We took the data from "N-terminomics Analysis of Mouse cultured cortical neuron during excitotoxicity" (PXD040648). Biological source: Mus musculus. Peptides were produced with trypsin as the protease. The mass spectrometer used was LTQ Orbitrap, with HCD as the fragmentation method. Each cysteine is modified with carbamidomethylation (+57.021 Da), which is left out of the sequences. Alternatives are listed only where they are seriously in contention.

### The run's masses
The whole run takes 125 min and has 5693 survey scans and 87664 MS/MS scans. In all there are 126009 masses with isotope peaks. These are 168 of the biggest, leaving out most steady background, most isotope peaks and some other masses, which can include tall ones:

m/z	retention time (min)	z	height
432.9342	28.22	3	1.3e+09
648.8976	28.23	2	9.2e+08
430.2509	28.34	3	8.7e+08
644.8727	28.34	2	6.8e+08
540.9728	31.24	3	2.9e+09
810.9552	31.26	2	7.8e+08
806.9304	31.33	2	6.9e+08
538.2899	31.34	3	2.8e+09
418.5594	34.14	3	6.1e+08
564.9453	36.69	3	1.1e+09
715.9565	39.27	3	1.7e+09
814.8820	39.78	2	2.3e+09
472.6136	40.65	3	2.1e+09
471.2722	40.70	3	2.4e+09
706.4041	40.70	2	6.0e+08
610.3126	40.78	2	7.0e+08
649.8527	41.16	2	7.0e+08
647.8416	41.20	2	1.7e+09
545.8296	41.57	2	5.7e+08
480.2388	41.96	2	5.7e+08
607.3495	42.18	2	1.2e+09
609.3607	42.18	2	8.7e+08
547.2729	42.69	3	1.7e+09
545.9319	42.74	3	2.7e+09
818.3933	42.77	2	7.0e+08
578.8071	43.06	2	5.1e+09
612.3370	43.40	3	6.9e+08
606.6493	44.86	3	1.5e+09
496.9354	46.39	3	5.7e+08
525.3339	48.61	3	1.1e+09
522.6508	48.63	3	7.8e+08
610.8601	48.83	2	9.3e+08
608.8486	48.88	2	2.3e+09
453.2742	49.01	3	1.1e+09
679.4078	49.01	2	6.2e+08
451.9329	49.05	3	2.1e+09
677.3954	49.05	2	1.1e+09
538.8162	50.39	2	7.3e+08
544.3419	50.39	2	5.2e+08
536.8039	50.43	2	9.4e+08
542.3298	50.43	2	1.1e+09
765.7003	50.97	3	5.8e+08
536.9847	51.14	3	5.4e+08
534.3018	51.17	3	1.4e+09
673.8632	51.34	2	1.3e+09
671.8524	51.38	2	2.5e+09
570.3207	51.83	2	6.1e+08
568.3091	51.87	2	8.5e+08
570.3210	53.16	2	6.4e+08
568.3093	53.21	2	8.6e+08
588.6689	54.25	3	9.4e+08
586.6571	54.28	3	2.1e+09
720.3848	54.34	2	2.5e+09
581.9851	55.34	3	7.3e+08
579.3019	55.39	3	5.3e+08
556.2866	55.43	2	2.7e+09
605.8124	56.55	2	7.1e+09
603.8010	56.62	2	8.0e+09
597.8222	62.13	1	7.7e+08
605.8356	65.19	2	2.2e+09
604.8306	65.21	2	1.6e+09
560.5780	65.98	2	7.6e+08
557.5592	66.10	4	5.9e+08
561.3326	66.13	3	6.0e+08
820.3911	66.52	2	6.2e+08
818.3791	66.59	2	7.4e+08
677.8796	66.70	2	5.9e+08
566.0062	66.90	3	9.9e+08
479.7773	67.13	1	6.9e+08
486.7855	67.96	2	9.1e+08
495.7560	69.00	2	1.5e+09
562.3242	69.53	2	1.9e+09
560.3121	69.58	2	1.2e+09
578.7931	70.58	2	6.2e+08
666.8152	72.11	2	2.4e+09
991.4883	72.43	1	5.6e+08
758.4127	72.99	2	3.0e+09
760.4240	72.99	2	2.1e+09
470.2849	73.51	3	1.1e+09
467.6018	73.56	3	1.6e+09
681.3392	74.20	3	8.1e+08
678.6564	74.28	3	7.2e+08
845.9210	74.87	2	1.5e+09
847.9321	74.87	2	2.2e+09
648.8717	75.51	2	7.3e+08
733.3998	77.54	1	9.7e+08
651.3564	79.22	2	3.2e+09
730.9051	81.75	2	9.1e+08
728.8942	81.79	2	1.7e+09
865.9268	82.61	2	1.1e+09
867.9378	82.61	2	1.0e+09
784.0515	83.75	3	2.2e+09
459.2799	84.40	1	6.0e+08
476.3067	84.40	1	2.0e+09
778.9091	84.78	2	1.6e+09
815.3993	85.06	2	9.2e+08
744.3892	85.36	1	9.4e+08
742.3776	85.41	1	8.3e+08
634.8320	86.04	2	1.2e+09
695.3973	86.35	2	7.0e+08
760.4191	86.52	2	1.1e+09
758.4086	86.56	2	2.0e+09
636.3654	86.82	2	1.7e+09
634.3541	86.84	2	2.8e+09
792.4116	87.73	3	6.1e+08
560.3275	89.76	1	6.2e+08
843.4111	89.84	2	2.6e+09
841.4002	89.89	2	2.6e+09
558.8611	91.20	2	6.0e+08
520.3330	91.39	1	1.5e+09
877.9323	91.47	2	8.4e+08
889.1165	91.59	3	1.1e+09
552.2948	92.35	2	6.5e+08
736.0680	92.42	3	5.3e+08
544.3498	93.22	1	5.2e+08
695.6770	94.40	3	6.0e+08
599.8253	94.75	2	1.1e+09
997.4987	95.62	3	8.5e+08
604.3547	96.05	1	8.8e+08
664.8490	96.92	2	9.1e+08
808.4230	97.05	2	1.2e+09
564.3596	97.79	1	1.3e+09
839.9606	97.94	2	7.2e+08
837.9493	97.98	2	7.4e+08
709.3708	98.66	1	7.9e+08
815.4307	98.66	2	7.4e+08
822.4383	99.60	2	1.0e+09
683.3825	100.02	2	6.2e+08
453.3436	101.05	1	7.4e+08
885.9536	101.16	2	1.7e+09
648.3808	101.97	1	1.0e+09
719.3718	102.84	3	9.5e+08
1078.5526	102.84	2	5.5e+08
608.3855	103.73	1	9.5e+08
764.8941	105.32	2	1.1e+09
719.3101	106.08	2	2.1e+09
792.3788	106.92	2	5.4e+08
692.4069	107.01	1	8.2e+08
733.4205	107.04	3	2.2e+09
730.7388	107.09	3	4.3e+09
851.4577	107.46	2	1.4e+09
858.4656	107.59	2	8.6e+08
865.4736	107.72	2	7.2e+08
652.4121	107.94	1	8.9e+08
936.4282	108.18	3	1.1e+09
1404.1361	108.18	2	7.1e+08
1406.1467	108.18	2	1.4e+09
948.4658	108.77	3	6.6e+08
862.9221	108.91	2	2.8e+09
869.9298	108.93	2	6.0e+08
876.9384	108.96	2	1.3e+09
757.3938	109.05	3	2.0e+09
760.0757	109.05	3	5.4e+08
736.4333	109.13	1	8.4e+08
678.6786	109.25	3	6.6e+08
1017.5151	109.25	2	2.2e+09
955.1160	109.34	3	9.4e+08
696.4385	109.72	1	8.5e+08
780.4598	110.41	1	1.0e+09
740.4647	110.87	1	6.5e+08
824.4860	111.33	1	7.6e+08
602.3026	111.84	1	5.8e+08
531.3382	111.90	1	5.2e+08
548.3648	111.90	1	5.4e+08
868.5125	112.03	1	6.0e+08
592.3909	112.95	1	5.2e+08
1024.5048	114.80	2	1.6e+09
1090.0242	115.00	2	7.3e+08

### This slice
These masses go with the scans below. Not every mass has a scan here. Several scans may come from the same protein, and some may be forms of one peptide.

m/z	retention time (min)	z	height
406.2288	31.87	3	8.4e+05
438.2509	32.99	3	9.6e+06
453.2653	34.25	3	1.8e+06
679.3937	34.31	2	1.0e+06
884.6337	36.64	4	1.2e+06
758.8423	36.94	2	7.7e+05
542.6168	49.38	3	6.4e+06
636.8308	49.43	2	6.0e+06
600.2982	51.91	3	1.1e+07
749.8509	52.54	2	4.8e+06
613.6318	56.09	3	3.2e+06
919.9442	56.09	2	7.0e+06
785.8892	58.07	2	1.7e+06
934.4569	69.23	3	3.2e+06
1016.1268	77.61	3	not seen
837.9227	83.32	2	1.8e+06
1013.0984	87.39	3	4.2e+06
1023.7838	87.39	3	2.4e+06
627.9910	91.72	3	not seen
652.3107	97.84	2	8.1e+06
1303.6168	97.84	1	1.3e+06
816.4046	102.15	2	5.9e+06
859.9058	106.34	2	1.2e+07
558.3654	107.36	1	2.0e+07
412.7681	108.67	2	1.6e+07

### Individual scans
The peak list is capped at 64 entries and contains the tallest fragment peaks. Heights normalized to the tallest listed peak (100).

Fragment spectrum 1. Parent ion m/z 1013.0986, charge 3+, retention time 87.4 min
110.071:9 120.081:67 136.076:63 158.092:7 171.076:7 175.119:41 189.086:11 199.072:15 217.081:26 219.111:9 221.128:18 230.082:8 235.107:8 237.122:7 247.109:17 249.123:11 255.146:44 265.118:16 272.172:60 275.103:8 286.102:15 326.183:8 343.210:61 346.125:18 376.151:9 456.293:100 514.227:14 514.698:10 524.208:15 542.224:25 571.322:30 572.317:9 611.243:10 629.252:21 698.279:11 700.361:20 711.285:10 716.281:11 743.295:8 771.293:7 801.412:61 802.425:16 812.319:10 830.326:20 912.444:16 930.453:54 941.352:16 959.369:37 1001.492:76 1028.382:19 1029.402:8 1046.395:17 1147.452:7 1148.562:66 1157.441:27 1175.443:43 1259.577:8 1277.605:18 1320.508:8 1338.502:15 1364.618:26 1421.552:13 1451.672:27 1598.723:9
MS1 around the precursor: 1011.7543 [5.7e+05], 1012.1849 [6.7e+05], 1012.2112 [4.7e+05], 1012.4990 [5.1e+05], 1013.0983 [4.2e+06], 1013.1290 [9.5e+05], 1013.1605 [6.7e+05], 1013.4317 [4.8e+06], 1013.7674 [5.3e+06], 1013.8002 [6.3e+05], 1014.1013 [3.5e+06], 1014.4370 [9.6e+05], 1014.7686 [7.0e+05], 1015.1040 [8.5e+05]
ID: TDSTHSSNESEYTFSSEFAETEDIAPR - 99%
From: Unconventional myosin-Va (Myo5a, Q99104)
Interpreted peaks: 175.119 y(1), 272.172 y(2), 343.210 y(3), 456.293 y(4), 571.322 y(5), 700.361 y(6), 801.412 y(7), 930.453 y(8), 1001.492 y(9), 1148.562 y(10), 1277.605 y(11), 1364.618 y(12), 1451.672 y(13), 1598.723 y(14), 217.081 b(2), 542.224 b(5), 629.252 b(6), 716.281 b(7), 830.326 b(8), 959.369 b(9), 1046.395 b(10), 1175.443 b(11), 1338.502 b(12), 158.092 y(1)-NH3, 255.146 y(2)-NH3, 326.183 y(3)-NH3, 912.444 y(8)-H2O, 1259.577 y(11)-H2O, 199.072 b(2)-H2O, 286.102 b(3)-H2O, 524.208 b(5)-H2O, 611.243 b(6)-H2O, 698.279 b(7)-H2O, 812.319 b(8)-H2O, 941.352 b(9)-H2O, 1028.382 b(10)-H2O, 514.698 b(10)-H2O²⁺, 1157.441 b(11)-H2O, 1320.508 b(12)-H2O, 1421.552 b(13)-H2O, 711.285 b(13)-H2O²⁺, 189.086 a(2), 514.227 a(5), 1147.452 a(11), 219.111 int(FA), 221.128 int(TF-CO), 235.107 int(FS), 237.122 int(YT-CO), 247.109 int(YT-H2O), 249.123 int(TF), 265.118 int(YT), 346.125 int(ESE), 110.071 imm. H, 120.081 imm. F, 136.076 imm. Y

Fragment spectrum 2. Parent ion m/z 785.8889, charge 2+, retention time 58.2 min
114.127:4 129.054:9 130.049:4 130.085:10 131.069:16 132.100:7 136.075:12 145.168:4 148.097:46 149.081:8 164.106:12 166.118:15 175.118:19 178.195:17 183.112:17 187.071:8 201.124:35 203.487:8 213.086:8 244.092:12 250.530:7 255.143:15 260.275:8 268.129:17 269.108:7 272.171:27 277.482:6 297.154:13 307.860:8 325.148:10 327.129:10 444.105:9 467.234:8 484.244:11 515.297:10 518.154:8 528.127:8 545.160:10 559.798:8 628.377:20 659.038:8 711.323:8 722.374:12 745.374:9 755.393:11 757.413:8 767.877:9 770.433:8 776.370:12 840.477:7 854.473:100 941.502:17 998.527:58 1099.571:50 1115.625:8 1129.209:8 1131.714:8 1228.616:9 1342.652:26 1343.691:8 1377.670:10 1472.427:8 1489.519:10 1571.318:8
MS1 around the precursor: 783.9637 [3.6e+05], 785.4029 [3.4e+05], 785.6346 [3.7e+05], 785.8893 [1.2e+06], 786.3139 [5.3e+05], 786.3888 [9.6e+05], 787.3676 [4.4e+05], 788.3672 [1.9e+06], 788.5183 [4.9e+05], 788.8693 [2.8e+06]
ID: EVGGETGSPELSGVPR - 99%
From: Brevican core protein (Bcan, Q61361)
Interpreted peaks: 175.118 y(1), 272.171 y(2), 515.297 y(5), 628.377 y(6), 757.413 y(7), 854.473 y(8), 941.502 y(9), 998.527 y(10), 1099.571 y(11), 1228.616 y(12), 1342.652 y(14), 255.143 y(2)-NH3, 268.129 b(3)-H2O, 325.148 b(4)-H2O, 201.124 a(2), 187.071 int(GE), 244.092 int(GGE)

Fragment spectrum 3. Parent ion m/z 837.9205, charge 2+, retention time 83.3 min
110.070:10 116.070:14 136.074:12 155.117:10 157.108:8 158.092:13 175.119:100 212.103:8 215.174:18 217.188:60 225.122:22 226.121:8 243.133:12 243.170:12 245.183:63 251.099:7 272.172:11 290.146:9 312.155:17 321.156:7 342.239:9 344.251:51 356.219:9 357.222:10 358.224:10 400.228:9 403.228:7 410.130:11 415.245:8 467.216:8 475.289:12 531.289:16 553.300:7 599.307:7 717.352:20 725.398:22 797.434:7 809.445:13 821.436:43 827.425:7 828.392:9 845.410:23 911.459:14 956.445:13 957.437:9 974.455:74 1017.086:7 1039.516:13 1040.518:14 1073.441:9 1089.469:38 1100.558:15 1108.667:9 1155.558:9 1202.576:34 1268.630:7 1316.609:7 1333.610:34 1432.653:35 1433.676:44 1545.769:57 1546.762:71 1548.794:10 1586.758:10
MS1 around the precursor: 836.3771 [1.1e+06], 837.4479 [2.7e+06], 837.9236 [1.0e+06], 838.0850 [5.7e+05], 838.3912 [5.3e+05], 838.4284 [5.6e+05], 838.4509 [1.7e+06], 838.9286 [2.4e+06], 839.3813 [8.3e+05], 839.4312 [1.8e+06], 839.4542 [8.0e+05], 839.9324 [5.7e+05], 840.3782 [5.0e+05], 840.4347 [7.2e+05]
ID: (+28.03)-TLVMLDEQGEQLDR - 90%
From: a variant or close relative of Synaptosomal-associated protein 25 (Snap25, P60879)
Interpreted peaks: 175.119 y(1), 290.146 y(2), 403.228 y(3), 531.289 y(4), 717.352 y(6), 845.410 y(7), 974.455 y(8), 1089.469 y(9), 1202.576 y(10), 1333.610 y(11), 1432.653 y(12), 1545.769 y(13), 243.170 b(2), 342.239 b(3), 157.108 y(1)-H2O, 158.092 y(1)-NH3, 828.392 y(7)-NH3, 956.445 y(8)-H2O, 957.437 y(8)-NH3, 215.174 a(2), 1546.762 y(13) M+1

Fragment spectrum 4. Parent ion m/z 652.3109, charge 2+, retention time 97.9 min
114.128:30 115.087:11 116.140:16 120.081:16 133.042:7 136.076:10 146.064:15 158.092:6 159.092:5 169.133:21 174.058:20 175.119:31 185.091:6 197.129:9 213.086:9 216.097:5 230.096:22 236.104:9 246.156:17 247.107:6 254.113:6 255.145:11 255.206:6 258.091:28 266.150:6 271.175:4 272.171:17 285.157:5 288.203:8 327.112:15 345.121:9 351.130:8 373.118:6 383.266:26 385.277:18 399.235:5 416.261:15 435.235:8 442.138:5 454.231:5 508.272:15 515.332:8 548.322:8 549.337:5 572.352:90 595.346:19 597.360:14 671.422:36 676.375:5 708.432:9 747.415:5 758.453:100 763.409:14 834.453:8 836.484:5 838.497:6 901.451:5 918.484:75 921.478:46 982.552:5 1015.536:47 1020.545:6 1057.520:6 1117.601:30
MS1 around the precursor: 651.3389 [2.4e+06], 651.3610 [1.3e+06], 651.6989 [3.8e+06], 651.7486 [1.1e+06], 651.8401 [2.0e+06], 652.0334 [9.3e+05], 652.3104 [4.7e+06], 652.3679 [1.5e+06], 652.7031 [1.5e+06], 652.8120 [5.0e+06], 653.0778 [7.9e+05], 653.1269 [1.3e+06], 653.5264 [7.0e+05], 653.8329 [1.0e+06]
ID: (+42.01)-MDPCSVGVQLR - 99%
From: ARL14 effector protein (Arl14ep, Q8BIX3)
Interpreted peaks: 175.119 y(1), 288.203 y(2), 416.261 y(3), 515.332 y(4), 572.352 y(5), 671.422 y(6), 758.453 y(7), 918.484 y(8), 1015.536 y(9), 508.272 y(9)²⁺, 174.058 b(1), 158.092 y(1)-NH3, 271.175 y(2)-NH3, 399.235 y(3)-NH3, 901.451 y(8)-NH3, 146.064 a(1), 185.091 int(DP-CO), 213.086 int(DP), 230.096 int(PC-CO), 258.091 int(PC), 285.157 int(GVQ), 327.112 int(PCS-H2O), 345.121 int(PCS), 373.118 int(DPC), 133.042 imm. C(cam)

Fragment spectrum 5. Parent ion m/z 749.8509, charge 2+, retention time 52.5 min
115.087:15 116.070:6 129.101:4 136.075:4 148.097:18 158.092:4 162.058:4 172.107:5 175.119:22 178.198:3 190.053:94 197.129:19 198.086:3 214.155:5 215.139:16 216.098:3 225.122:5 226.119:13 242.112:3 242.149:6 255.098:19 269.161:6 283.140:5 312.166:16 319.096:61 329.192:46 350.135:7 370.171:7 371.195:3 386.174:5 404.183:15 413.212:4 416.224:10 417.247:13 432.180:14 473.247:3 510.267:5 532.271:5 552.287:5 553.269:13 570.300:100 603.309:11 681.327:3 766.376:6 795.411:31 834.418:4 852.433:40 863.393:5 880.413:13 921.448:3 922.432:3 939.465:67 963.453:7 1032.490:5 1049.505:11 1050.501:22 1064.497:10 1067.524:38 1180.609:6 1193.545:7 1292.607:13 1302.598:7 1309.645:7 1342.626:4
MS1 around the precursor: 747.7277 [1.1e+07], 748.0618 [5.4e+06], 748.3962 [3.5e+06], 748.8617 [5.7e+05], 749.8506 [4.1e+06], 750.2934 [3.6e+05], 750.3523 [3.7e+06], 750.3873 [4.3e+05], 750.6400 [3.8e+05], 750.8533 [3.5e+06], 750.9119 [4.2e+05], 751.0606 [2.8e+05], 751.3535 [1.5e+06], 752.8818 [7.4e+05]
ID: (+42.01)-M(+15.99)EIQSGPQPGSPGR - 99%
From: Tubulin--tyrosine ligase-like protein 12 (Ttll12, Q3UDE2)
Interpreted peaks: 175.119 y(1), 329.192 y(3), 416.224 y(4), 473.247 y(5), 570.300 y(6), 795.411 y(8), 852.433 y(9), 939.465 y(10), 1067.524 y(11), 1180.609 y(12), 1309.645 y(13), 190.053 b(1), 319.096 b(2), 432.180 b(3), 158.092 y(1)-NH3, 312.166 y(3)-NH3, 552.287 y(6)-H2O, 553.269 y(6)-NH3, 681.327 y(7)-NH3, 834.418 y(9)-H2O, 921.448 y(10)-H2O, 922.432 y(10)-NH3, 1049.505 y(11)-H2O, 1050.501 y(11)-NH3, 255.098 b(2)-CH4SO, 162.058 a(1), 404.183 a(3), 198.086 int(QS-H2O), 214.155 int(IQ-CO), 216.098 int(QS), 226.119 int(PQ), 242.112 int(SGP), 242.149 int(IQ), 283.140 int(GPQ), 370.171 int(QSGP), 371.195 int(EIQ)

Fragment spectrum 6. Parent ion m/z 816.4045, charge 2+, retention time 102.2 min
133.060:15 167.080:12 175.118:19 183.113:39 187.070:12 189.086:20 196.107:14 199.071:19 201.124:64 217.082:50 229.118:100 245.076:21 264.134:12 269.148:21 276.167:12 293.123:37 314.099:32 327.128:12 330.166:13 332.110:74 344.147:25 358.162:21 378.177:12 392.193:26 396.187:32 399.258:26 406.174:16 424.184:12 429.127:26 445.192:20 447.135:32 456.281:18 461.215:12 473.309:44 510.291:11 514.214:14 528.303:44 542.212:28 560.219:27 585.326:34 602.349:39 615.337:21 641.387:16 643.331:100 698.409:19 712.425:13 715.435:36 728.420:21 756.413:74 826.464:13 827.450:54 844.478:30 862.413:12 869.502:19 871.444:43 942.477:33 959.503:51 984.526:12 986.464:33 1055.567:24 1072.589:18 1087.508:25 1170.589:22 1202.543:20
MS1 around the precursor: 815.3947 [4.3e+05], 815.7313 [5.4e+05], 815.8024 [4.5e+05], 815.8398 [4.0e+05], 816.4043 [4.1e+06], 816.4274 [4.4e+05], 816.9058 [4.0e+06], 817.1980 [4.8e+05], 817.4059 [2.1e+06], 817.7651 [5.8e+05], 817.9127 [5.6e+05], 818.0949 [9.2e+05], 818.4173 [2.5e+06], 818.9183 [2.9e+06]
ID: LDTDDLDEIEK(+28.03)IAN - 85%
From: ATP-dependent RNA helicase DDX19A (Ddx19a, Q61655)
Interpreted peaks: 133.060 y(1), 473.309 y(4), 602.349 y(5), 715.435 y(6), 844.478 y(7), 959.503 y(8), 1072.589 y(9), 229.118 b(2), 330.166 b(3), 445.192 b(4), 560.219 b(5), 187.070 y(2)-NH3, 456.281 y(4)-NH3, 585.326 y(5)-NH3, 698.409 y(6)-NH3, 826.464 y(7)-H2O, 827.450 y(7)-NH3, 942.477 y(8)-NH3, 1055.567 y(9)-NH3, 1170.589 y(10)-NH3, 542.212 b(5)-H2O, 201.124 a(2), 314.099 int(DTD-H2O), 332.110 int(DTD), 344.147 int(DDL), 358.162 int(LDE), 399.258 int(IEK(+28.03)), 447.135 int(DTDD), 528.303 int(EIEK(+28.03))

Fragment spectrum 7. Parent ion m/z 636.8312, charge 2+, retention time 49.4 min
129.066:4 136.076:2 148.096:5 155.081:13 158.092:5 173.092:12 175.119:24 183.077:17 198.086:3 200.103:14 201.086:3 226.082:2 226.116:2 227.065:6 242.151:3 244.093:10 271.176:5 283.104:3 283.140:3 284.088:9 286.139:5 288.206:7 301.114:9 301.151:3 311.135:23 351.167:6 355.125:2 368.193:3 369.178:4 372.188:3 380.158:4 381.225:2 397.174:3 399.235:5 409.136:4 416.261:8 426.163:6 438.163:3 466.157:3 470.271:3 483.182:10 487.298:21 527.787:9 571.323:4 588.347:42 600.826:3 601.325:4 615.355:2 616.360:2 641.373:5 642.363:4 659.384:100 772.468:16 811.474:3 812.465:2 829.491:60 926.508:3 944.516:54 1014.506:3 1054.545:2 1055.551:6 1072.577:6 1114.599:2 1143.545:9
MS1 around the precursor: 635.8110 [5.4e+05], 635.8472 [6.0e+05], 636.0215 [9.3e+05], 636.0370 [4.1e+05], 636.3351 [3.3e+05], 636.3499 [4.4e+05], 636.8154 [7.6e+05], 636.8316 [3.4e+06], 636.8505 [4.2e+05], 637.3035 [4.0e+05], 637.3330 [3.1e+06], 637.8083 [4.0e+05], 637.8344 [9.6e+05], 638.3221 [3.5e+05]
ID: EAQDGLATAQLR - 99%
From: Liprin-alpha-3 (Ppfia3, P60469)
Interpreted peaks: 175.119 y(1), 288.206 y(2), 416.261 y(3), 487.298 y(4), 588.347 y(5), 659.384 y(6), 772.468 y(7), 829.491 y(8), 944.516 y(9), 1072.577 y(10), 201.086 b(2), 158.092 y(1)-NH3, 271.176 y(2)-NH3, 399.235 y(3)-NH3, 470.271 y(4)-NH3, 571.323 y(5)-NH3, 641.373 y(6)-H2O, 642.363 y(6)-NH3, 811.474 y(8)-H2O, 812.465 y(8)-NH3, 926.508 y(9)-H2O, 1055.551 y(10)-NH3, 527.787 y(10)-H2O²⁺, 183.077 b(2)-H2O, 311.135 b(3)-H2O, 426.163 b(4)-H2O, 483.182 b(5)-H2O, 173.092 a(2), 301.151 a(3), 200.103 int(AQ), 242.151 int(QL), 244.093 int(QD), 286.139 int(DGL), 301.114 int(QDG), 372.188 int(ATAQ)

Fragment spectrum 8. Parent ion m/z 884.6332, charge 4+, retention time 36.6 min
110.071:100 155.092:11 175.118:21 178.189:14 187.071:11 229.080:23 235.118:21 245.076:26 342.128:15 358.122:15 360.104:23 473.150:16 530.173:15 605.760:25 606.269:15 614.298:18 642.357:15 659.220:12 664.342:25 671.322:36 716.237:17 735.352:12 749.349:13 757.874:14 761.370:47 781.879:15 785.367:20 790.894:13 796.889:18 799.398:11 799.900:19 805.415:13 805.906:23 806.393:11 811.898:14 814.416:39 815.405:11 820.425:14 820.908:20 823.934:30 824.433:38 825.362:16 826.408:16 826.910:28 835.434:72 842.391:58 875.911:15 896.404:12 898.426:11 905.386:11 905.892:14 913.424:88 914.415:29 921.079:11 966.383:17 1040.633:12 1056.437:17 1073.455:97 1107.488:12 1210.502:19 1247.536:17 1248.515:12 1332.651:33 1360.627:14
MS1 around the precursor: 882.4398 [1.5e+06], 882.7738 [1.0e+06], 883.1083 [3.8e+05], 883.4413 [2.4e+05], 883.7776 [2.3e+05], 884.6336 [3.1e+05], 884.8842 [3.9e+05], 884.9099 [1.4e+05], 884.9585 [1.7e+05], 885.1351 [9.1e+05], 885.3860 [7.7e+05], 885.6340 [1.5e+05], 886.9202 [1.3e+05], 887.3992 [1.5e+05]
ID: not identified

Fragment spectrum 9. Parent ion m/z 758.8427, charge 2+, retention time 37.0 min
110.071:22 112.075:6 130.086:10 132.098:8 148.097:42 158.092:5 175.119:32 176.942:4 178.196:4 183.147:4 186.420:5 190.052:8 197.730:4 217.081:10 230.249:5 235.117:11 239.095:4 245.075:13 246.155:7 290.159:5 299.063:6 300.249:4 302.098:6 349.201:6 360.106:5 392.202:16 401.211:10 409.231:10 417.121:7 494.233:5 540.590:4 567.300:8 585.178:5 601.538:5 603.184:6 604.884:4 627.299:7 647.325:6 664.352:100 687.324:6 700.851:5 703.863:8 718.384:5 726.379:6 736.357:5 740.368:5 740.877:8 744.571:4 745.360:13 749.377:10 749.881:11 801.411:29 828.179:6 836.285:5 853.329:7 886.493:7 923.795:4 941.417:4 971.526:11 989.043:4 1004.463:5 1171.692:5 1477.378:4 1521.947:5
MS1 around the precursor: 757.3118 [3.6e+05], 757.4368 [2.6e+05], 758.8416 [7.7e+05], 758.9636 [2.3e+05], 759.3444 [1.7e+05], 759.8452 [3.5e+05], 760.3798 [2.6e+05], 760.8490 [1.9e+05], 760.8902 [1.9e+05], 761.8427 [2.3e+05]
ID: DEDGEGIHPSAPHR - 99%
From: Sorting nexin-27 (Snx27, Q3UHD6)
Interpreted peaks: 175.119 y(1), 409.231 y(3), 567.300 y(5), 664.352 y(6), 801.411 y(7), 401.211 y(7)²⁺, 971.526 y(9), 245.075 b(2), 360.106 b(3), 417.121 b(4), 603.184 b(6), 853.329 b(8), 158.092 y(1)-NH3, 392.202 y(3)-NH3, 647.325 y(6)-NH3, 585.178 b(6)-H2O, 217.081 a(2), 235.117 int(HP), 302.098 int(EDG), 110.071 imm. H

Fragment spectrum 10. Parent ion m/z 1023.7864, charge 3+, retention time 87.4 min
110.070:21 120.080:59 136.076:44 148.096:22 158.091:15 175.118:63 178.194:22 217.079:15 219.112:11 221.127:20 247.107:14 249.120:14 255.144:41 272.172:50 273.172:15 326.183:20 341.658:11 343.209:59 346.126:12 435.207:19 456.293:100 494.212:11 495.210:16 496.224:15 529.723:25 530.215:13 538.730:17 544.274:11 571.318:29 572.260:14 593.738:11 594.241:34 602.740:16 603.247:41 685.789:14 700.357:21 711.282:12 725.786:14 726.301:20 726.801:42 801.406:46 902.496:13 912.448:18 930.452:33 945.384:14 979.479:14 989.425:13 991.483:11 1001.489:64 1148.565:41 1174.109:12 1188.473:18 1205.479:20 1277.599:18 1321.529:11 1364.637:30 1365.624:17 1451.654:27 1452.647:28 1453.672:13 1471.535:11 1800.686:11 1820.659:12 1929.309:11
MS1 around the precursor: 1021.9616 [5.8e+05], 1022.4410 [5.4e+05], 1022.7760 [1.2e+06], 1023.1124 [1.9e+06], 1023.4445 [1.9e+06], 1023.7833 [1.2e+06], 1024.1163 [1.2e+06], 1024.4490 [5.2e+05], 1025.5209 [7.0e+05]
Relative to scan 1, this peptide measures about 32.06 Da heavier. Shared peaks include that scan's y(6), y(7), y(8), y(9), y(10), y(11), y(12) and y(13).
ID: (+32.06)-TDSTHSSNESEYTFSSEFAETEDIAPR - 90%
From: Unconventional myosin-Va (Myo5a, Q99104)
Interpreted peaks: 175.118 y(1), 272.172 y(2), 343.209 y(3), 456.293 y(4), 571.318 y(5), 700.357 y(6), 801.406 y(7), 930.452 y(8), 1001.489 y(9), 1148.565 y(10), 1277.599 y(11), 1364.637 y(12), 1451.654 y(13), 496.224 b(9)²⁺, 685.789 b(12)²⁺, 158.091 y(1)-NH3, 255.144 y(2)-NH3, 326.183 y(3)-NH3, 912.448 y(8)-H2O, 217.079 int(ES), 219.112 int(FA), 346.126 int(ESE), 110.070 imm. H, 120.080 imm. F, 136.076 imm. Y, 1452.647 y(13) M+1

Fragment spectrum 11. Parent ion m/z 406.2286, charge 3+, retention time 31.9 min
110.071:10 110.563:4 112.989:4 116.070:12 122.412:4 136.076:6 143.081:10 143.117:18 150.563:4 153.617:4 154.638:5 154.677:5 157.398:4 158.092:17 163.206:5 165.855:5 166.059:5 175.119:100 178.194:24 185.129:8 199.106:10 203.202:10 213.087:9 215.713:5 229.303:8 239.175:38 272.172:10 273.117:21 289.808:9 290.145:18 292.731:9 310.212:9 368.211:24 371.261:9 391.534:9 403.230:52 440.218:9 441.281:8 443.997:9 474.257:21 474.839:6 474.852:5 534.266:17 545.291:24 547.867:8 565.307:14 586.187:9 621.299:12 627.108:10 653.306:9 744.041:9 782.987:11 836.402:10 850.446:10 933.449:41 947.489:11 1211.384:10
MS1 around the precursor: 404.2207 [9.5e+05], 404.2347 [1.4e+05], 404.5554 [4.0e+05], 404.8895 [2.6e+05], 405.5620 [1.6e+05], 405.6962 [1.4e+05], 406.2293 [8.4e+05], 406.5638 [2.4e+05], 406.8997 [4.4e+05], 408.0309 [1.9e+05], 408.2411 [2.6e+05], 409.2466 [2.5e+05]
ID: (+28.03)-VK(+28.03)PTNSMIDR - 90%
From: Neural cell adhesion molecule L1 (L1cam, Q6PGJ3)
Interpreted peaks: 175.119 y(1), 290.145 y(2), 403.230 y(3), 534.266 y(4), 621.299 y(5), 836.402 y(7), 933.449 y(8), 545.291 y(9)²⁺, 158.092 y(1)-NH3, 273.117 y(2)-NH3, 199.106 int(PT)

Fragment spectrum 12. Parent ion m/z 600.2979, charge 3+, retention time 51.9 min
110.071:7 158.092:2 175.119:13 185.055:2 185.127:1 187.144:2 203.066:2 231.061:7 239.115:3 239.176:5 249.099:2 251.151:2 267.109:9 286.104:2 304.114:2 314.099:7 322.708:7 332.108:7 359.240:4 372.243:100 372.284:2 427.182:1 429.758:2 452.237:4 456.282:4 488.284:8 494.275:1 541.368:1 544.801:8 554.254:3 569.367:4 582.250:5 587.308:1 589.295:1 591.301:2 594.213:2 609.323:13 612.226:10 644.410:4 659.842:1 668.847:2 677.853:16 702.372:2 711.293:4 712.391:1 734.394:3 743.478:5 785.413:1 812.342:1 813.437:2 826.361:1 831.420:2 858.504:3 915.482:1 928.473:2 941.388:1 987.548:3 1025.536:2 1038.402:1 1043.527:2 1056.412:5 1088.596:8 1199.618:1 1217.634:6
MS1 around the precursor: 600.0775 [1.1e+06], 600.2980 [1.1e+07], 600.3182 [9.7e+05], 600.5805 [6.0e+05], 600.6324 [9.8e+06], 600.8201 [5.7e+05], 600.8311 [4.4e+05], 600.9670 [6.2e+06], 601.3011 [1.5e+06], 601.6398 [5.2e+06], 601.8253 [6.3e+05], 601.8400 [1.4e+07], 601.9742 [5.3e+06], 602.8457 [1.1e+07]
ID: DDTLHETEDVK(+28.03)EAIR - 90%
From: Cytochrome b-c1 complex subunit 7 (Uqcrb, Q9D855)
Interpreted peaks: 175.119 y(1), 359.240 y(3), 488.284 y(4), 644.410 y(5), 322.708 y(5)²⁺, 743.478 y(6), 372.243 y(6)²⁺, 858.504 y(7), 429.758 y(7)²⁺, 987.548 y(8), 494.275 y(8)²⁺, 1088.596 y(9), 544.801 y(9)²⁺, 1217.634 y(10), 609.323 y(10)²⁺, 677.853 y(11)²⁺, 734.394 y(12)²⁺, 231.061 b(2), 332.108 b(3), 582.250 b(5), 711.293 b(6), 812.342 b(7), 941.388 b(8), 1056.412 b(9), 158.092 y(1)-NH3, 1199.618 y(10)-H2O, 668.847 y(11)-H2O²⁺, 314.099 b(3)-H2O, 427.182 b(4)-H2O, 1038.402 b(9)-H2O, 203.066 a(2), 304.114 a(3), 554.254 a(5), 185.127 int(AI), 239.115 int(HE-CO), 249.099 int(HE-H2O), 251.151 int(LH), 267.109 int(HE), 456.282 int(VK(+28.03)EA), 110.071 imm. H

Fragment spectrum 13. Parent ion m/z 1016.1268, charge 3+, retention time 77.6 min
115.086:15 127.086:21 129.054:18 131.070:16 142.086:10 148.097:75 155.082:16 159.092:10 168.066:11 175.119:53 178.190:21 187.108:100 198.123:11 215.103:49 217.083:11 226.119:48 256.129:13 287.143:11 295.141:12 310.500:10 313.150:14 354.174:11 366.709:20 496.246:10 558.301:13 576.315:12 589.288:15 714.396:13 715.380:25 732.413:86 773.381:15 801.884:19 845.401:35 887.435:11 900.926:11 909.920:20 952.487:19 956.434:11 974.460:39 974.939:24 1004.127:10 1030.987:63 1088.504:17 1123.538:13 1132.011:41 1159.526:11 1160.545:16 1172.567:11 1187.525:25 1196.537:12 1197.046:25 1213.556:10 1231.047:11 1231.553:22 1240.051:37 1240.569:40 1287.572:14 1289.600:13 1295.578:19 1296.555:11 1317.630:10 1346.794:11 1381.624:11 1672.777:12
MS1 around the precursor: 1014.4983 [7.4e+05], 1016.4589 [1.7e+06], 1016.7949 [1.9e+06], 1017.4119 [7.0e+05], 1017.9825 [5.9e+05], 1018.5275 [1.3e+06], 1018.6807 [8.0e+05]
ID: DVAGPQSESDLEESGPAAEWSGDGSGSLRR - 99%
From: Kinesin light chain 2 (Klc2, O88448)
Interpreted peaks: 175.119 y(1), 732.413 y(7), 366.709 y(7)²⁺, 496.246 y(10)²⁺, 589.288 y(11)²⁺, 773.381 y(15)²⁺, 801.884 y(16)²⁺, 845.401 y(17)²⁺, 909.920 y(18)²⁺, 1030.987 y(20)²⁺, 1088.504 y(21)²⁺, 1132.011 y(22)²⁺, 1196.537 y(23)²⁺, 1240.051 y(24)²⁺, 215.103 b(2), 714.396 y(7)-H2O, 715.380 y(7)-NH3, 887.435 y(9)-NH3, 1160.545 y(11)-NH3, 1289.600 y(12)-NH3, 1672.777 y(17)-NH3, 900.926 y(18)-H2O²⁺, 1187.525 y(23)-H2O²⁺, 1231.047 y(24)-H2O²⁺, 1231.553 y(24)-NH3²⁺, 1295.578 y(25)-NH3²⁺, 187.108 a(2), 127.086 int(GP-CO), 155.082 int(GP), 198.123 int(PQ-CO), 217.083 int(SE), 226.119 int(PQ), 295.141 int(PQS-H2O), 313.150 int(PQS), 354.174 int(AGPQ), 159.092 imm. W, 1197.046 y(23)²⁺ M+1

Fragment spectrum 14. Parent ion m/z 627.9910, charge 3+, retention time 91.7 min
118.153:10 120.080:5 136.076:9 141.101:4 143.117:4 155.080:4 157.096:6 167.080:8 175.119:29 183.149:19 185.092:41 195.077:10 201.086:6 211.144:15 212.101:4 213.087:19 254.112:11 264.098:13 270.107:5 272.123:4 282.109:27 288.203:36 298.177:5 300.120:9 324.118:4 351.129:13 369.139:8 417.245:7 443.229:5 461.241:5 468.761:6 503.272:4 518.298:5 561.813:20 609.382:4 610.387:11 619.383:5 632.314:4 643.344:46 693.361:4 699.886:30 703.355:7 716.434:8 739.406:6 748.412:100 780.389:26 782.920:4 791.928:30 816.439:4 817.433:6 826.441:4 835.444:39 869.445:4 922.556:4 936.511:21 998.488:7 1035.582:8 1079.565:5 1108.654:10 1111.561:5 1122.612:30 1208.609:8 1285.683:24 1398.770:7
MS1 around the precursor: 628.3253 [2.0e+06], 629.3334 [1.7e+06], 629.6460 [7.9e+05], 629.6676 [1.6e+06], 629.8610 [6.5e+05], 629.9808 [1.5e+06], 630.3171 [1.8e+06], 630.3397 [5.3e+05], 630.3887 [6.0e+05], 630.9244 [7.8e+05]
ID: DPSSPLYSVK(+28.03)SFEELR - 90%
From: ATP-dependent RNA helicase DDX19A (Ddx19a, Q61655)
Interpreted peaks: 175.119 y(1), 288.203 y(2), 417.245 y(3), 693.361 y(5), 780.389 y(6), 936.511 y(7), 468.761 y(7)²⁺, 1035.582 y(8), 518.298 y(8)²⁺, 1122.612 y(9), 561.813 y(9)²⁺, 1285.683 y(10), 643.344 y(10)²⁺, 1398.770 y(11), 699.886 y(11)²⁺, 748.412 y(12)²⁺, 791.928 y(13)²⁺, 835.444 y(14)²⁺, 213.087 b(2), 300.120 b(3), 739.406 y(12)-H2O²⁺, 782.920 y(13)-H2O²⁺, 826.441 y(14)-H2O²⁺, 195.077 b(2)-H2O, 282.109 b(3)-H2O, 369.139 b(4)-H2O, 185.092 a(2), 272.123 a(3), 183.149 int(PL-CO), 211.144 int(PL), 298.177 int(SPL), 461.241 int(SPLY), 716.434 int(PLYSVK(+28.03)), 120.080 imm. F, 136.076 imm. Y

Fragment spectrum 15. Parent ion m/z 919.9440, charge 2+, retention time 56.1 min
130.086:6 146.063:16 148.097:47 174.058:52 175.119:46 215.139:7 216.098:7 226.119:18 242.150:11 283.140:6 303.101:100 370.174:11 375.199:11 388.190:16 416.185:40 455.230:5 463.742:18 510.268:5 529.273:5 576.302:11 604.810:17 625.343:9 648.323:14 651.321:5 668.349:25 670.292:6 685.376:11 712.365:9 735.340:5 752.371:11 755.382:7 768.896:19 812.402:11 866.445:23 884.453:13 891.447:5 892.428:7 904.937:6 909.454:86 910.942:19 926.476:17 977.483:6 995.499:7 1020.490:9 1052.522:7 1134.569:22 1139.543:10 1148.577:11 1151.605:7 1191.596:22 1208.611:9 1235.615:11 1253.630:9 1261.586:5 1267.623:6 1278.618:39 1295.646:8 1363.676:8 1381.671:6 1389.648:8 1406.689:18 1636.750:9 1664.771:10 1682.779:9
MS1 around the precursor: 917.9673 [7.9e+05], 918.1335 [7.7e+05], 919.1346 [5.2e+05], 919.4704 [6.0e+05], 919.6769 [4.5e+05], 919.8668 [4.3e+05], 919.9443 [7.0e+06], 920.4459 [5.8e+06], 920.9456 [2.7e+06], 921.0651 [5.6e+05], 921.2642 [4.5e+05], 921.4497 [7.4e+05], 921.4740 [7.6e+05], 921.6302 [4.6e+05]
ID: (+42.01)-MEIQSGPQPGSPGRAER - 99%
From: Tubulin--tyrosine ligase-like protein 12 (Ttll12, Q3UDE2)
Interpreted peaks: 175.119 y(1), 375.199 y(3), 685.376 y(6), 926.476 y(9), 463.742 y(9)²⁺, 1151.605 y(11), 576.302 y(11)²⁺, 1208.611 y(12), 604.810 y(12)²⁺, 1295.646 y(13), 648.323 y(13)²⁺, 712.365 y(14)²⁺, 768.896 y(15)²⁺, 174.058 b(1), 303.101 b(2), 416.185 b(3), 1664.771 b(16), 668.349 y(6)-NH3, 755.382 y(7)-NH3, 812.402 y(8)-NH3, 909.454 y(9)-NH3, 455.230 y(9)-NH3²⁺, 1134.569 y(11)-NH3, 1191.596 y(12)-NH3, 1278.618 y(13)-NH3, 1406.689 y(14)-NH3, 670.292 b(6)-H2O, 146.063 a(1), 388.190 a(3), 910.942 prec-H2O²⁺, 216.098 int(QS), 226.119 int(PQ), 242.150 int(IQ), 283.140 int(GPQ), 370.174 int(QSGP)

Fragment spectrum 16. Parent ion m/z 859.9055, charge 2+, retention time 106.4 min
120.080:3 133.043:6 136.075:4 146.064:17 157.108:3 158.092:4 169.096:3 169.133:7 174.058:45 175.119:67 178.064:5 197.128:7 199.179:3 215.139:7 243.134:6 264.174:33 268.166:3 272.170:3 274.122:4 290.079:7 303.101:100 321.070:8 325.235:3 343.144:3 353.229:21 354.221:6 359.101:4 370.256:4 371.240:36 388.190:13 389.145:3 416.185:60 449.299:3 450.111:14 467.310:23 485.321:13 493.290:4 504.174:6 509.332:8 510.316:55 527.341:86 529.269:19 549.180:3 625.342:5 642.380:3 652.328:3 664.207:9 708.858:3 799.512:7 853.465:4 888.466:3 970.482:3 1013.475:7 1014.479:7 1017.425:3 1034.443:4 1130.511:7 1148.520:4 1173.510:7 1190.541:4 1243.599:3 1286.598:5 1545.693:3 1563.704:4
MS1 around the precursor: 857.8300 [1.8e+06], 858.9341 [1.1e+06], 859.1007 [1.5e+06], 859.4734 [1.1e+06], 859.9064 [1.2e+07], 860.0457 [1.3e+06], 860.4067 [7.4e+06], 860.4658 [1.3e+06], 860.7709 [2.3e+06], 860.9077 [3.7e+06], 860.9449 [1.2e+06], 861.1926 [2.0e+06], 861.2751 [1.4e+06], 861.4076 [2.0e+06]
ID: (+42.01)-MELLCCEVDPVRR - 99%
From: G1/S-specific cyclin-D2 (Ccnd2, P30280)
Interpreted peaks: 175.119 y(1), 527.341 y(4), 1190.541 y(9), 708.858 y(11)²⁺, 174.058 b(1), 303.101 b(2), 416.185 b(3), 529.269 b(4), 157.108 y(1)-H2O, 158.092 y(1)-NH3, 509.332 y(4)-H2O, 510.316 y(4)-NH3, 625.342 y(5)-NH3, 1013.475 y(8)-NH3, 1173.510 y(9)-NH3, 1286.598 y(10)-NH3, 146.064 a(1), 388.190 a(3), 169.133 int(PV-CO), 197.128 int(PV), 215.139 int(EL-CO), 243.134 int(EL), 274.122 int(LC), 290.079 int(CE), 321.070 int(CC), 353.229 int(PVR), 450.111 int(CCE), 504.174 int(CEVD), 549.180 int(CCEV), 133.043 imm. C(cam), 1014.479 y(8)-NH3 M+1

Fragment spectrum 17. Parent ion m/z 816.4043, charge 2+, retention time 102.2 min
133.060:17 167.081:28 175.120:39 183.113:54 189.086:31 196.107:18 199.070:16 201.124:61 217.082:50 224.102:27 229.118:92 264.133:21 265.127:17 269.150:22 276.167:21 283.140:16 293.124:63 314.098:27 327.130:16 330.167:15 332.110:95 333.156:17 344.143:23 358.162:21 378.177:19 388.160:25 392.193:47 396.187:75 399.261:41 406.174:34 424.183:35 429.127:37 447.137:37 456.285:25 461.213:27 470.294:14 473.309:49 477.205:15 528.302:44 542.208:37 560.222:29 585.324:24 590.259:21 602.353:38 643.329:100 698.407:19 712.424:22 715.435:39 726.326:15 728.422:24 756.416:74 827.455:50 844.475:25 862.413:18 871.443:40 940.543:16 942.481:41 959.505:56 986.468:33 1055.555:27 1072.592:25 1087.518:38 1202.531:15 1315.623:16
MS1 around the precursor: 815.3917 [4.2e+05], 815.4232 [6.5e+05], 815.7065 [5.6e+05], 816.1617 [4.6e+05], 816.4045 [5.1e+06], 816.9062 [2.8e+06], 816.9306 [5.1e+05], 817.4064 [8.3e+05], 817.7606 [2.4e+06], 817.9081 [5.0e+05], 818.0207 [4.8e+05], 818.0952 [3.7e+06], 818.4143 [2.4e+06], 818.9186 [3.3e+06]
The same precursor as scan 6 and at about the same time. Shared peaks include that scan's b(5), y(1), y(4), y(5), y(6), y(7), y(8) and y(9).
ID: LDTDDLDEIEK(+28.03)IAN - 90%
From: ATP-dependent RNA helicase DDX19A (Ddx19a, Q61655)
Interpreted peaks: 133.060 y(1), 473.309 y(4), 602.353 y(5), 715.435 y(6), 844.475 y(7), 959.505 y(8), 1072.592 y(9), 229.118 b(2), 330.167 b(3), 560.222 b(5), 1315.623 b(11), 456.285 y(4)-NH3, 585.324 y(5)-NH3, 698.407 y(6)-NH3, 827.455 y(7)-NH3, 942.481 y(8)-NH3, 1055.555 y(9)-NH3, 542.208 b(5)-H2O, 201.124 a(2), 314.098 int(DTD-H2O), 332.110 int(DTD), 344.143 int(DDL), 358.162 int(LDE), 399.261 int(IEK(+28.03)), 447.137 int(DTDD), 528.302 int(EIEK(+28.03))

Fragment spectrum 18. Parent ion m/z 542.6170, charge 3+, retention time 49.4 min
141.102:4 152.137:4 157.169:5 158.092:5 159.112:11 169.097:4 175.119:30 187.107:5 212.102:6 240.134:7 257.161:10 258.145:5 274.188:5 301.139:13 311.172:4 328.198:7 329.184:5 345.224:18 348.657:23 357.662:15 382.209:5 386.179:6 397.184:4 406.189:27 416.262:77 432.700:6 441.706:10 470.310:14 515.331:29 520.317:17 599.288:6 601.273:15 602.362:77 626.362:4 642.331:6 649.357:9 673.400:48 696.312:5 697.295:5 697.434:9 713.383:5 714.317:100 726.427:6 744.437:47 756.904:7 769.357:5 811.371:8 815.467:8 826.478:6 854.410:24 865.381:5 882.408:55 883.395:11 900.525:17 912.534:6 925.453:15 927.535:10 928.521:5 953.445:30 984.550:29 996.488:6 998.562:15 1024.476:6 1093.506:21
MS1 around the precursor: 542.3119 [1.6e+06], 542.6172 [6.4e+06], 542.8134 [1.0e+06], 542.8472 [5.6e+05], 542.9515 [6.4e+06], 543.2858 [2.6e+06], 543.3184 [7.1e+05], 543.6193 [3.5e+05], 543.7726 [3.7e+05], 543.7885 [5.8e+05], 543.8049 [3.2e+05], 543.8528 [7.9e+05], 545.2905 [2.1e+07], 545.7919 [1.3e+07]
ID: (+42.01)-ASQNRDPAAASVAAVR - 99%
From: Ubiquitin-conjugating enzyme E2 C (Ube2c, Q9D1C1)
Interpreted peaks: 175.119 y(1), 274.188 y(2), 345.224 y(3), 416.262 y(4), 515.331 y(5), 602.362 y(6), 673.400 y(7), 744.437 y(8), 815.467 y(9), 912.534 y(10), 649.357 y(13)²⁺, 713.383 y(14)²⁺, 756.904 y(15)²⁺, 599.288 b(5), 714.317 b(6), 357.662 b(6)²⁺, 811.371 b(7), 406.189 b(7)²⁺, 882.408 b(8), 441.706 b(8)²⁺, 953.445 b(9), 1024.476 b(10), 158.092 y(1)-NH3, 257.161 y(2)-NH3, 328.198 y(3)-NH3, 726.427 y(8)-H2O, 696.312 b(6)-H2O, 697.295 b(6)-NH3, 348.657 b(6)-H2O²⁺, 397.184 b(7)-H2O²⁺, 865.381 b(8)-NH3, 432.700 b(8)-H2O²⁺, 1093.506 b(11)-H2O, 854.410 a(8), 925.453 a(9), 996.488 a(10), 141.102 int(PA-CO), 159.112 int(SV-CO), 169.097 int(PA), 187.107 int(SV), 240.134 int(PAA), 258.145 int(ASV), 311.172 int(PAAA), 329.184 int(AASV), 386.179 int(NRD)

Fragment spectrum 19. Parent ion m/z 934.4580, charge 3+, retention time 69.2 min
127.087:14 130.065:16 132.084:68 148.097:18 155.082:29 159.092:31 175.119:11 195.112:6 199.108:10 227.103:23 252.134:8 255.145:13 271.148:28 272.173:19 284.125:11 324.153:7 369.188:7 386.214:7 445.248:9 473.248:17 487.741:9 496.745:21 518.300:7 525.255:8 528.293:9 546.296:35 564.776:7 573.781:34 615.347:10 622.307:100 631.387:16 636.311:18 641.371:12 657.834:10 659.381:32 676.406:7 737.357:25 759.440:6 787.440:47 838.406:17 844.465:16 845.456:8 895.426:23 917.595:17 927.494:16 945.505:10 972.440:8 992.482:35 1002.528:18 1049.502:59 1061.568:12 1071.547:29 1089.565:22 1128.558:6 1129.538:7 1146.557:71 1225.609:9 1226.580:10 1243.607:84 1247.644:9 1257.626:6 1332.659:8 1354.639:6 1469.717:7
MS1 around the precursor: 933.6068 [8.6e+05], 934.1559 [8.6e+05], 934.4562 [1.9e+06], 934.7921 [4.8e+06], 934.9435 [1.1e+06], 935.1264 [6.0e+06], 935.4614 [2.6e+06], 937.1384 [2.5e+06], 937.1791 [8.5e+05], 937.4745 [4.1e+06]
ID: (+28.03)-MK(+28.03)ETIQGTGSWGPEPPGPGTTYSNPR - 90%
From: Sentrin-specific protease 3 (Senp3, Q9EP97)
Interpreted peaks: 175.119 y(1), 272.173 y(2), 386.214 y(3), 473.248 y(4), 636.311 y(5), 737.357 y(6), 838.406 y(7), 895.426 y(8), 992.482 y(9), 496.745 y(9)²⁺, 1049.502 y(10), 525.255 y(10)²⁺, 1146.557 y(11), 573.781 y(11)²⁺, 1243.607 y(12), 622.307 y(12)²⁺, 1469.717 y(14), 445.248 b(3), 546.296 b(4), 659.381 b(5), 787.440 b(6), 844.465 b(7), 945.505 b(8), 1002.528 b(9), 1089.565 b(10), 1332.659 b(12), 255.145 y(2)-NH3, 487.741 y(9)-H2O²⁺, 1129.538 y(11)-NH3, 564.776 y(11)-H2O²⁺, 1225.609 y(12)-H2O, 1226.580 y(12)-NH3, 1354.639 y(13)-H2O, 641.371 b(5)-H2O, 927.494 b(8)-H2O, 1071.547 b(10)-H2O, 1257.626 b(11)-H2O, 657.834 b(12)-H2O²⁺, 132.084 a(1), 518.300 a(4), 631.387 a(5), 759.440 a(6), 1061.568 a(10), 127.087 int(GP-CO), 155.082 int(GP), 195.112 int(PP), 199.108 int(PE-CO), 227.103 int(PE), 252.134 int(PPG), 284.125 int(GPE), 159.092 imm. W

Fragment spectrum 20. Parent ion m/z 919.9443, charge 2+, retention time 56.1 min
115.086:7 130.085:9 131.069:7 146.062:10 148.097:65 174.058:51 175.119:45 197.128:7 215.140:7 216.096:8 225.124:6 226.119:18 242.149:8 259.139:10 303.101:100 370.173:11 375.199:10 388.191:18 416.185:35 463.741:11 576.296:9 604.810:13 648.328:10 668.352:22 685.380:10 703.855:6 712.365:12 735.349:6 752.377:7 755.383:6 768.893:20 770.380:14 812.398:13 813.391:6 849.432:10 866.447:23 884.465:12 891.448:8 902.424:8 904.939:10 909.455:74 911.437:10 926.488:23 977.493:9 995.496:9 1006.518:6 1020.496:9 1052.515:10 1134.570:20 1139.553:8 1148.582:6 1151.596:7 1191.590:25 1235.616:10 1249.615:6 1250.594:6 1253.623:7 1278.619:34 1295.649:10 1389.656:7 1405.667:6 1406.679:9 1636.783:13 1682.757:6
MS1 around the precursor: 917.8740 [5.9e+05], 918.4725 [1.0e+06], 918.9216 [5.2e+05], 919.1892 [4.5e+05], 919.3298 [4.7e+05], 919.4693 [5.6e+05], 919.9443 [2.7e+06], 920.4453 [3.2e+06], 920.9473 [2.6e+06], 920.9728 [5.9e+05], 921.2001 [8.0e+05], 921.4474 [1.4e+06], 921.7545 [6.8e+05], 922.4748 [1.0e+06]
The same precursor as scan 15 and at about the same time. Recurring here: that scan's y(9)²⁺, y(11), y(11)²⁺, y(12)²⁺, y(13), y(13)²⁺, y(14)²⁺ and y(15)²⁺.
ID: (+42.01)-MEIQSGPQPGSPGRAER - 99%
From: Tubulin--tyrosine ligase-like protein 12 (Ttll12, Q3UDE2)
Interpreted peaks: 175.119 y(1), 375.199 y(3), 685.380 y(6), 926.488 y(9), 463.741 y(9)²⁺, 1151.596 y(11), 576.296 y(11)²⁺, 604.810 y(12)²⁺, 1295.649 y(13), 648.328 y(13)²⁺, 712.365 y(14)²⁺, 768.893 y(15)²⁺, 174.058 b(1), 303.101 b(2), 416.185 b(3), 668.352 y(6)-NH3, 755.383 y(7)-NH3, 812.398 y(8)-NH3, 909.455 y(9)-NH3, 1134.570 y(11)-NH3, 1191.590 y(12)-NH3, 1278.619 y(13)-NH3, 1406.679 y(14)-NH3, 146.062 a(1), 388.191 a(3), 911.437 prec-NH3²⁺, 216.096 int(QS), 226.119 int(PQ), 242.149 int(IQ), 370.173 int(QSGP)

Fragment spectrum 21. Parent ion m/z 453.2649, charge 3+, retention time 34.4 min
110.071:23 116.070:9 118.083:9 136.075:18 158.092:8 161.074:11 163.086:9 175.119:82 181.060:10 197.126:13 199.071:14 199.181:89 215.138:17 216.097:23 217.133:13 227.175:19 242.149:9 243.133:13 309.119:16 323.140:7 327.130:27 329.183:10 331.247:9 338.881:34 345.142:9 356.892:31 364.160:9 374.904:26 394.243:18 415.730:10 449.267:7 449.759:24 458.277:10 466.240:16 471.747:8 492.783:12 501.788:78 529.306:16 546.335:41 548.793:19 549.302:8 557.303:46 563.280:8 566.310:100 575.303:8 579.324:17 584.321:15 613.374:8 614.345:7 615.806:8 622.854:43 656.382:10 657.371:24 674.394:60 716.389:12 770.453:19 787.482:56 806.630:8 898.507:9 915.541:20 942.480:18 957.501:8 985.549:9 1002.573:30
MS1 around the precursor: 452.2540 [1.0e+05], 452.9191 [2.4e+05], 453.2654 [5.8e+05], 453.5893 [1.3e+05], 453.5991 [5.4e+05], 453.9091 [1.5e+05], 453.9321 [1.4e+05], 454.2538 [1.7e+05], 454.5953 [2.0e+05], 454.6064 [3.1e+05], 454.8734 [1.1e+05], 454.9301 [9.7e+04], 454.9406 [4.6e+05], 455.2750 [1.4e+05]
ID: LLESQLQSQK(+28.03)R - 90%
From: Unconventional myosin-Va (Myo5a, Q99104)
Interpreted peaks: 175.119 y(1), 331.247 y(2), 546.335 y(4), 674.394 y(5), 787.482 y(6), 394.243 y(6)²⁺, 915.541 y(7), 458.277 y(7)²⁺, 1002.573 y(8), 501.788 y(8)²⁺, 566.310 y(9)²⁺, 622.854 y(10)²⁺, 227.175 b(2), 158.092 y(1)-NH3, 529.306 y(4)-NH3, 656.382 y(5)-H2O, 657.371 y(5)-NH3, 329.183 y(5)-NH3²⁺, 770.453 y(6)-NH3, 898.507 y(7)-NH3, 449.267 y(7)-H2O²⁺, 449.759 y(7)-NH3²⁺, 985.549 y(8)-NH3, 492.783 y(8)-H2O²⁺, 557.303 y(9)-H2O²⁺, 614.345 y(10)-NH3²⁺, 199.181 a(2), 215.138 int(LE-CO), 216.097 int(SQ), 242.149 int(QL), 243.133 int(LE), 327.130 int(ESQ-H2O), 345.142 int(ESQ)

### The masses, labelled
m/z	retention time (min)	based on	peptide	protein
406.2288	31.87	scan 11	(+28.03)-VK(+28.03)PTNSMIDR	L1cam
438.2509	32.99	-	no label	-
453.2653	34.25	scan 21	LLESQLQSQK(+28.03)R	Myo5a
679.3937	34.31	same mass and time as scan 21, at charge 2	LLESQLQSQK(+28.03)R	Myo5a
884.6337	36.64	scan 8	no label	-
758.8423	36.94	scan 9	DEDGEGIHPSAPHR	Snx27
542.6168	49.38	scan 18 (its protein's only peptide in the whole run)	(+42.01)-ASQNRDPAAASVAAVR	Ube2c (rests on one peptide)
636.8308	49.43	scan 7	EAQDGLATAQLR	Ppfia3
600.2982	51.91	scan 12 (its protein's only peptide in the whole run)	DDTLHETEDVK(+28.03)EAIR	Uqcrb (rests on one peptide)
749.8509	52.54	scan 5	(+42.01)-M(+15.99)EIQSGPQPGSPGR	Ttll12
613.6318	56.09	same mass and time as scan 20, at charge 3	(+42.01)-MEIQSGPQPGSPGRAER	Ttll12
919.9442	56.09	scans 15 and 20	(+42.01)-MEIQSGPQPGSPGRAER	Ttll12
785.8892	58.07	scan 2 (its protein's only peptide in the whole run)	EVGGETGSPELSGVPR	Bcan (rests on one peptide)
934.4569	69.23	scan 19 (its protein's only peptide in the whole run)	(+28.03)-MK(+28.03)ETIQGTGSWGPEPPGPGTTYSNPR	Senp3 (rests on one peptide)
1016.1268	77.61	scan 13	DVAGPQSESDLEESGPAAEWSGDGSGSLRR	Klc2
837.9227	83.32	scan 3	(+28.03)-TLVMLDEQGEQLDR	a variant or close relative of Snap25
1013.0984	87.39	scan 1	TDSTHSSNESEYTFSSEFAETEDIAPR	Myo5a
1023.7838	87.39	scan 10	(+32.06)-TDSTHSSNESEYTFSSEFAETEDIAPR	Myo5a
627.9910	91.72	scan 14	DPSSPLYSVK(+28.03)SFEELR	Ddx19a
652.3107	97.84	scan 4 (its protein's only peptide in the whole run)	(+42.01)-MDPCSVGVQLR	Arl14ep (rests on one peptide)
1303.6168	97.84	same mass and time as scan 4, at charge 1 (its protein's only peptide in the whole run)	(+42.01)-MDPCSVGVQLR	Arl14ep (rests on one peptide)
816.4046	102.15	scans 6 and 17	LDTDDLDEIEK(+28.03)IAN	Ddx19a
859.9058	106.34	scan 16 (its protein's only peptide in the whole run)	(+42.01)-MELLCCEVDPVRR	Ccnd2 (rests on one peptide)
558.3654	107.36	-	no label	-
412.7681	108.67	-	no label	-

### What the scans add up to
- Scans 1, 10 and 21: 2 peptides of Unconventional myosin-Va (Myo5a, Q99104). These scans cover residues 1113-1139 and 1321-1331 of its 1853 residues.
- Scans 5, 15 and 20: 2 peptides of Tubulin--tyrosine ligase-like protein 12 (Ttll12, Q3UDE2). These scans cover residues 1-17 of its 639 residues.
- Scans 6, 14 and 17: 2 peptides of ATP-dependent RNA helicase DDX19A (Ddx19a, Q61655). These scans cover residues 82-97 and 465-478 of its 478 residues.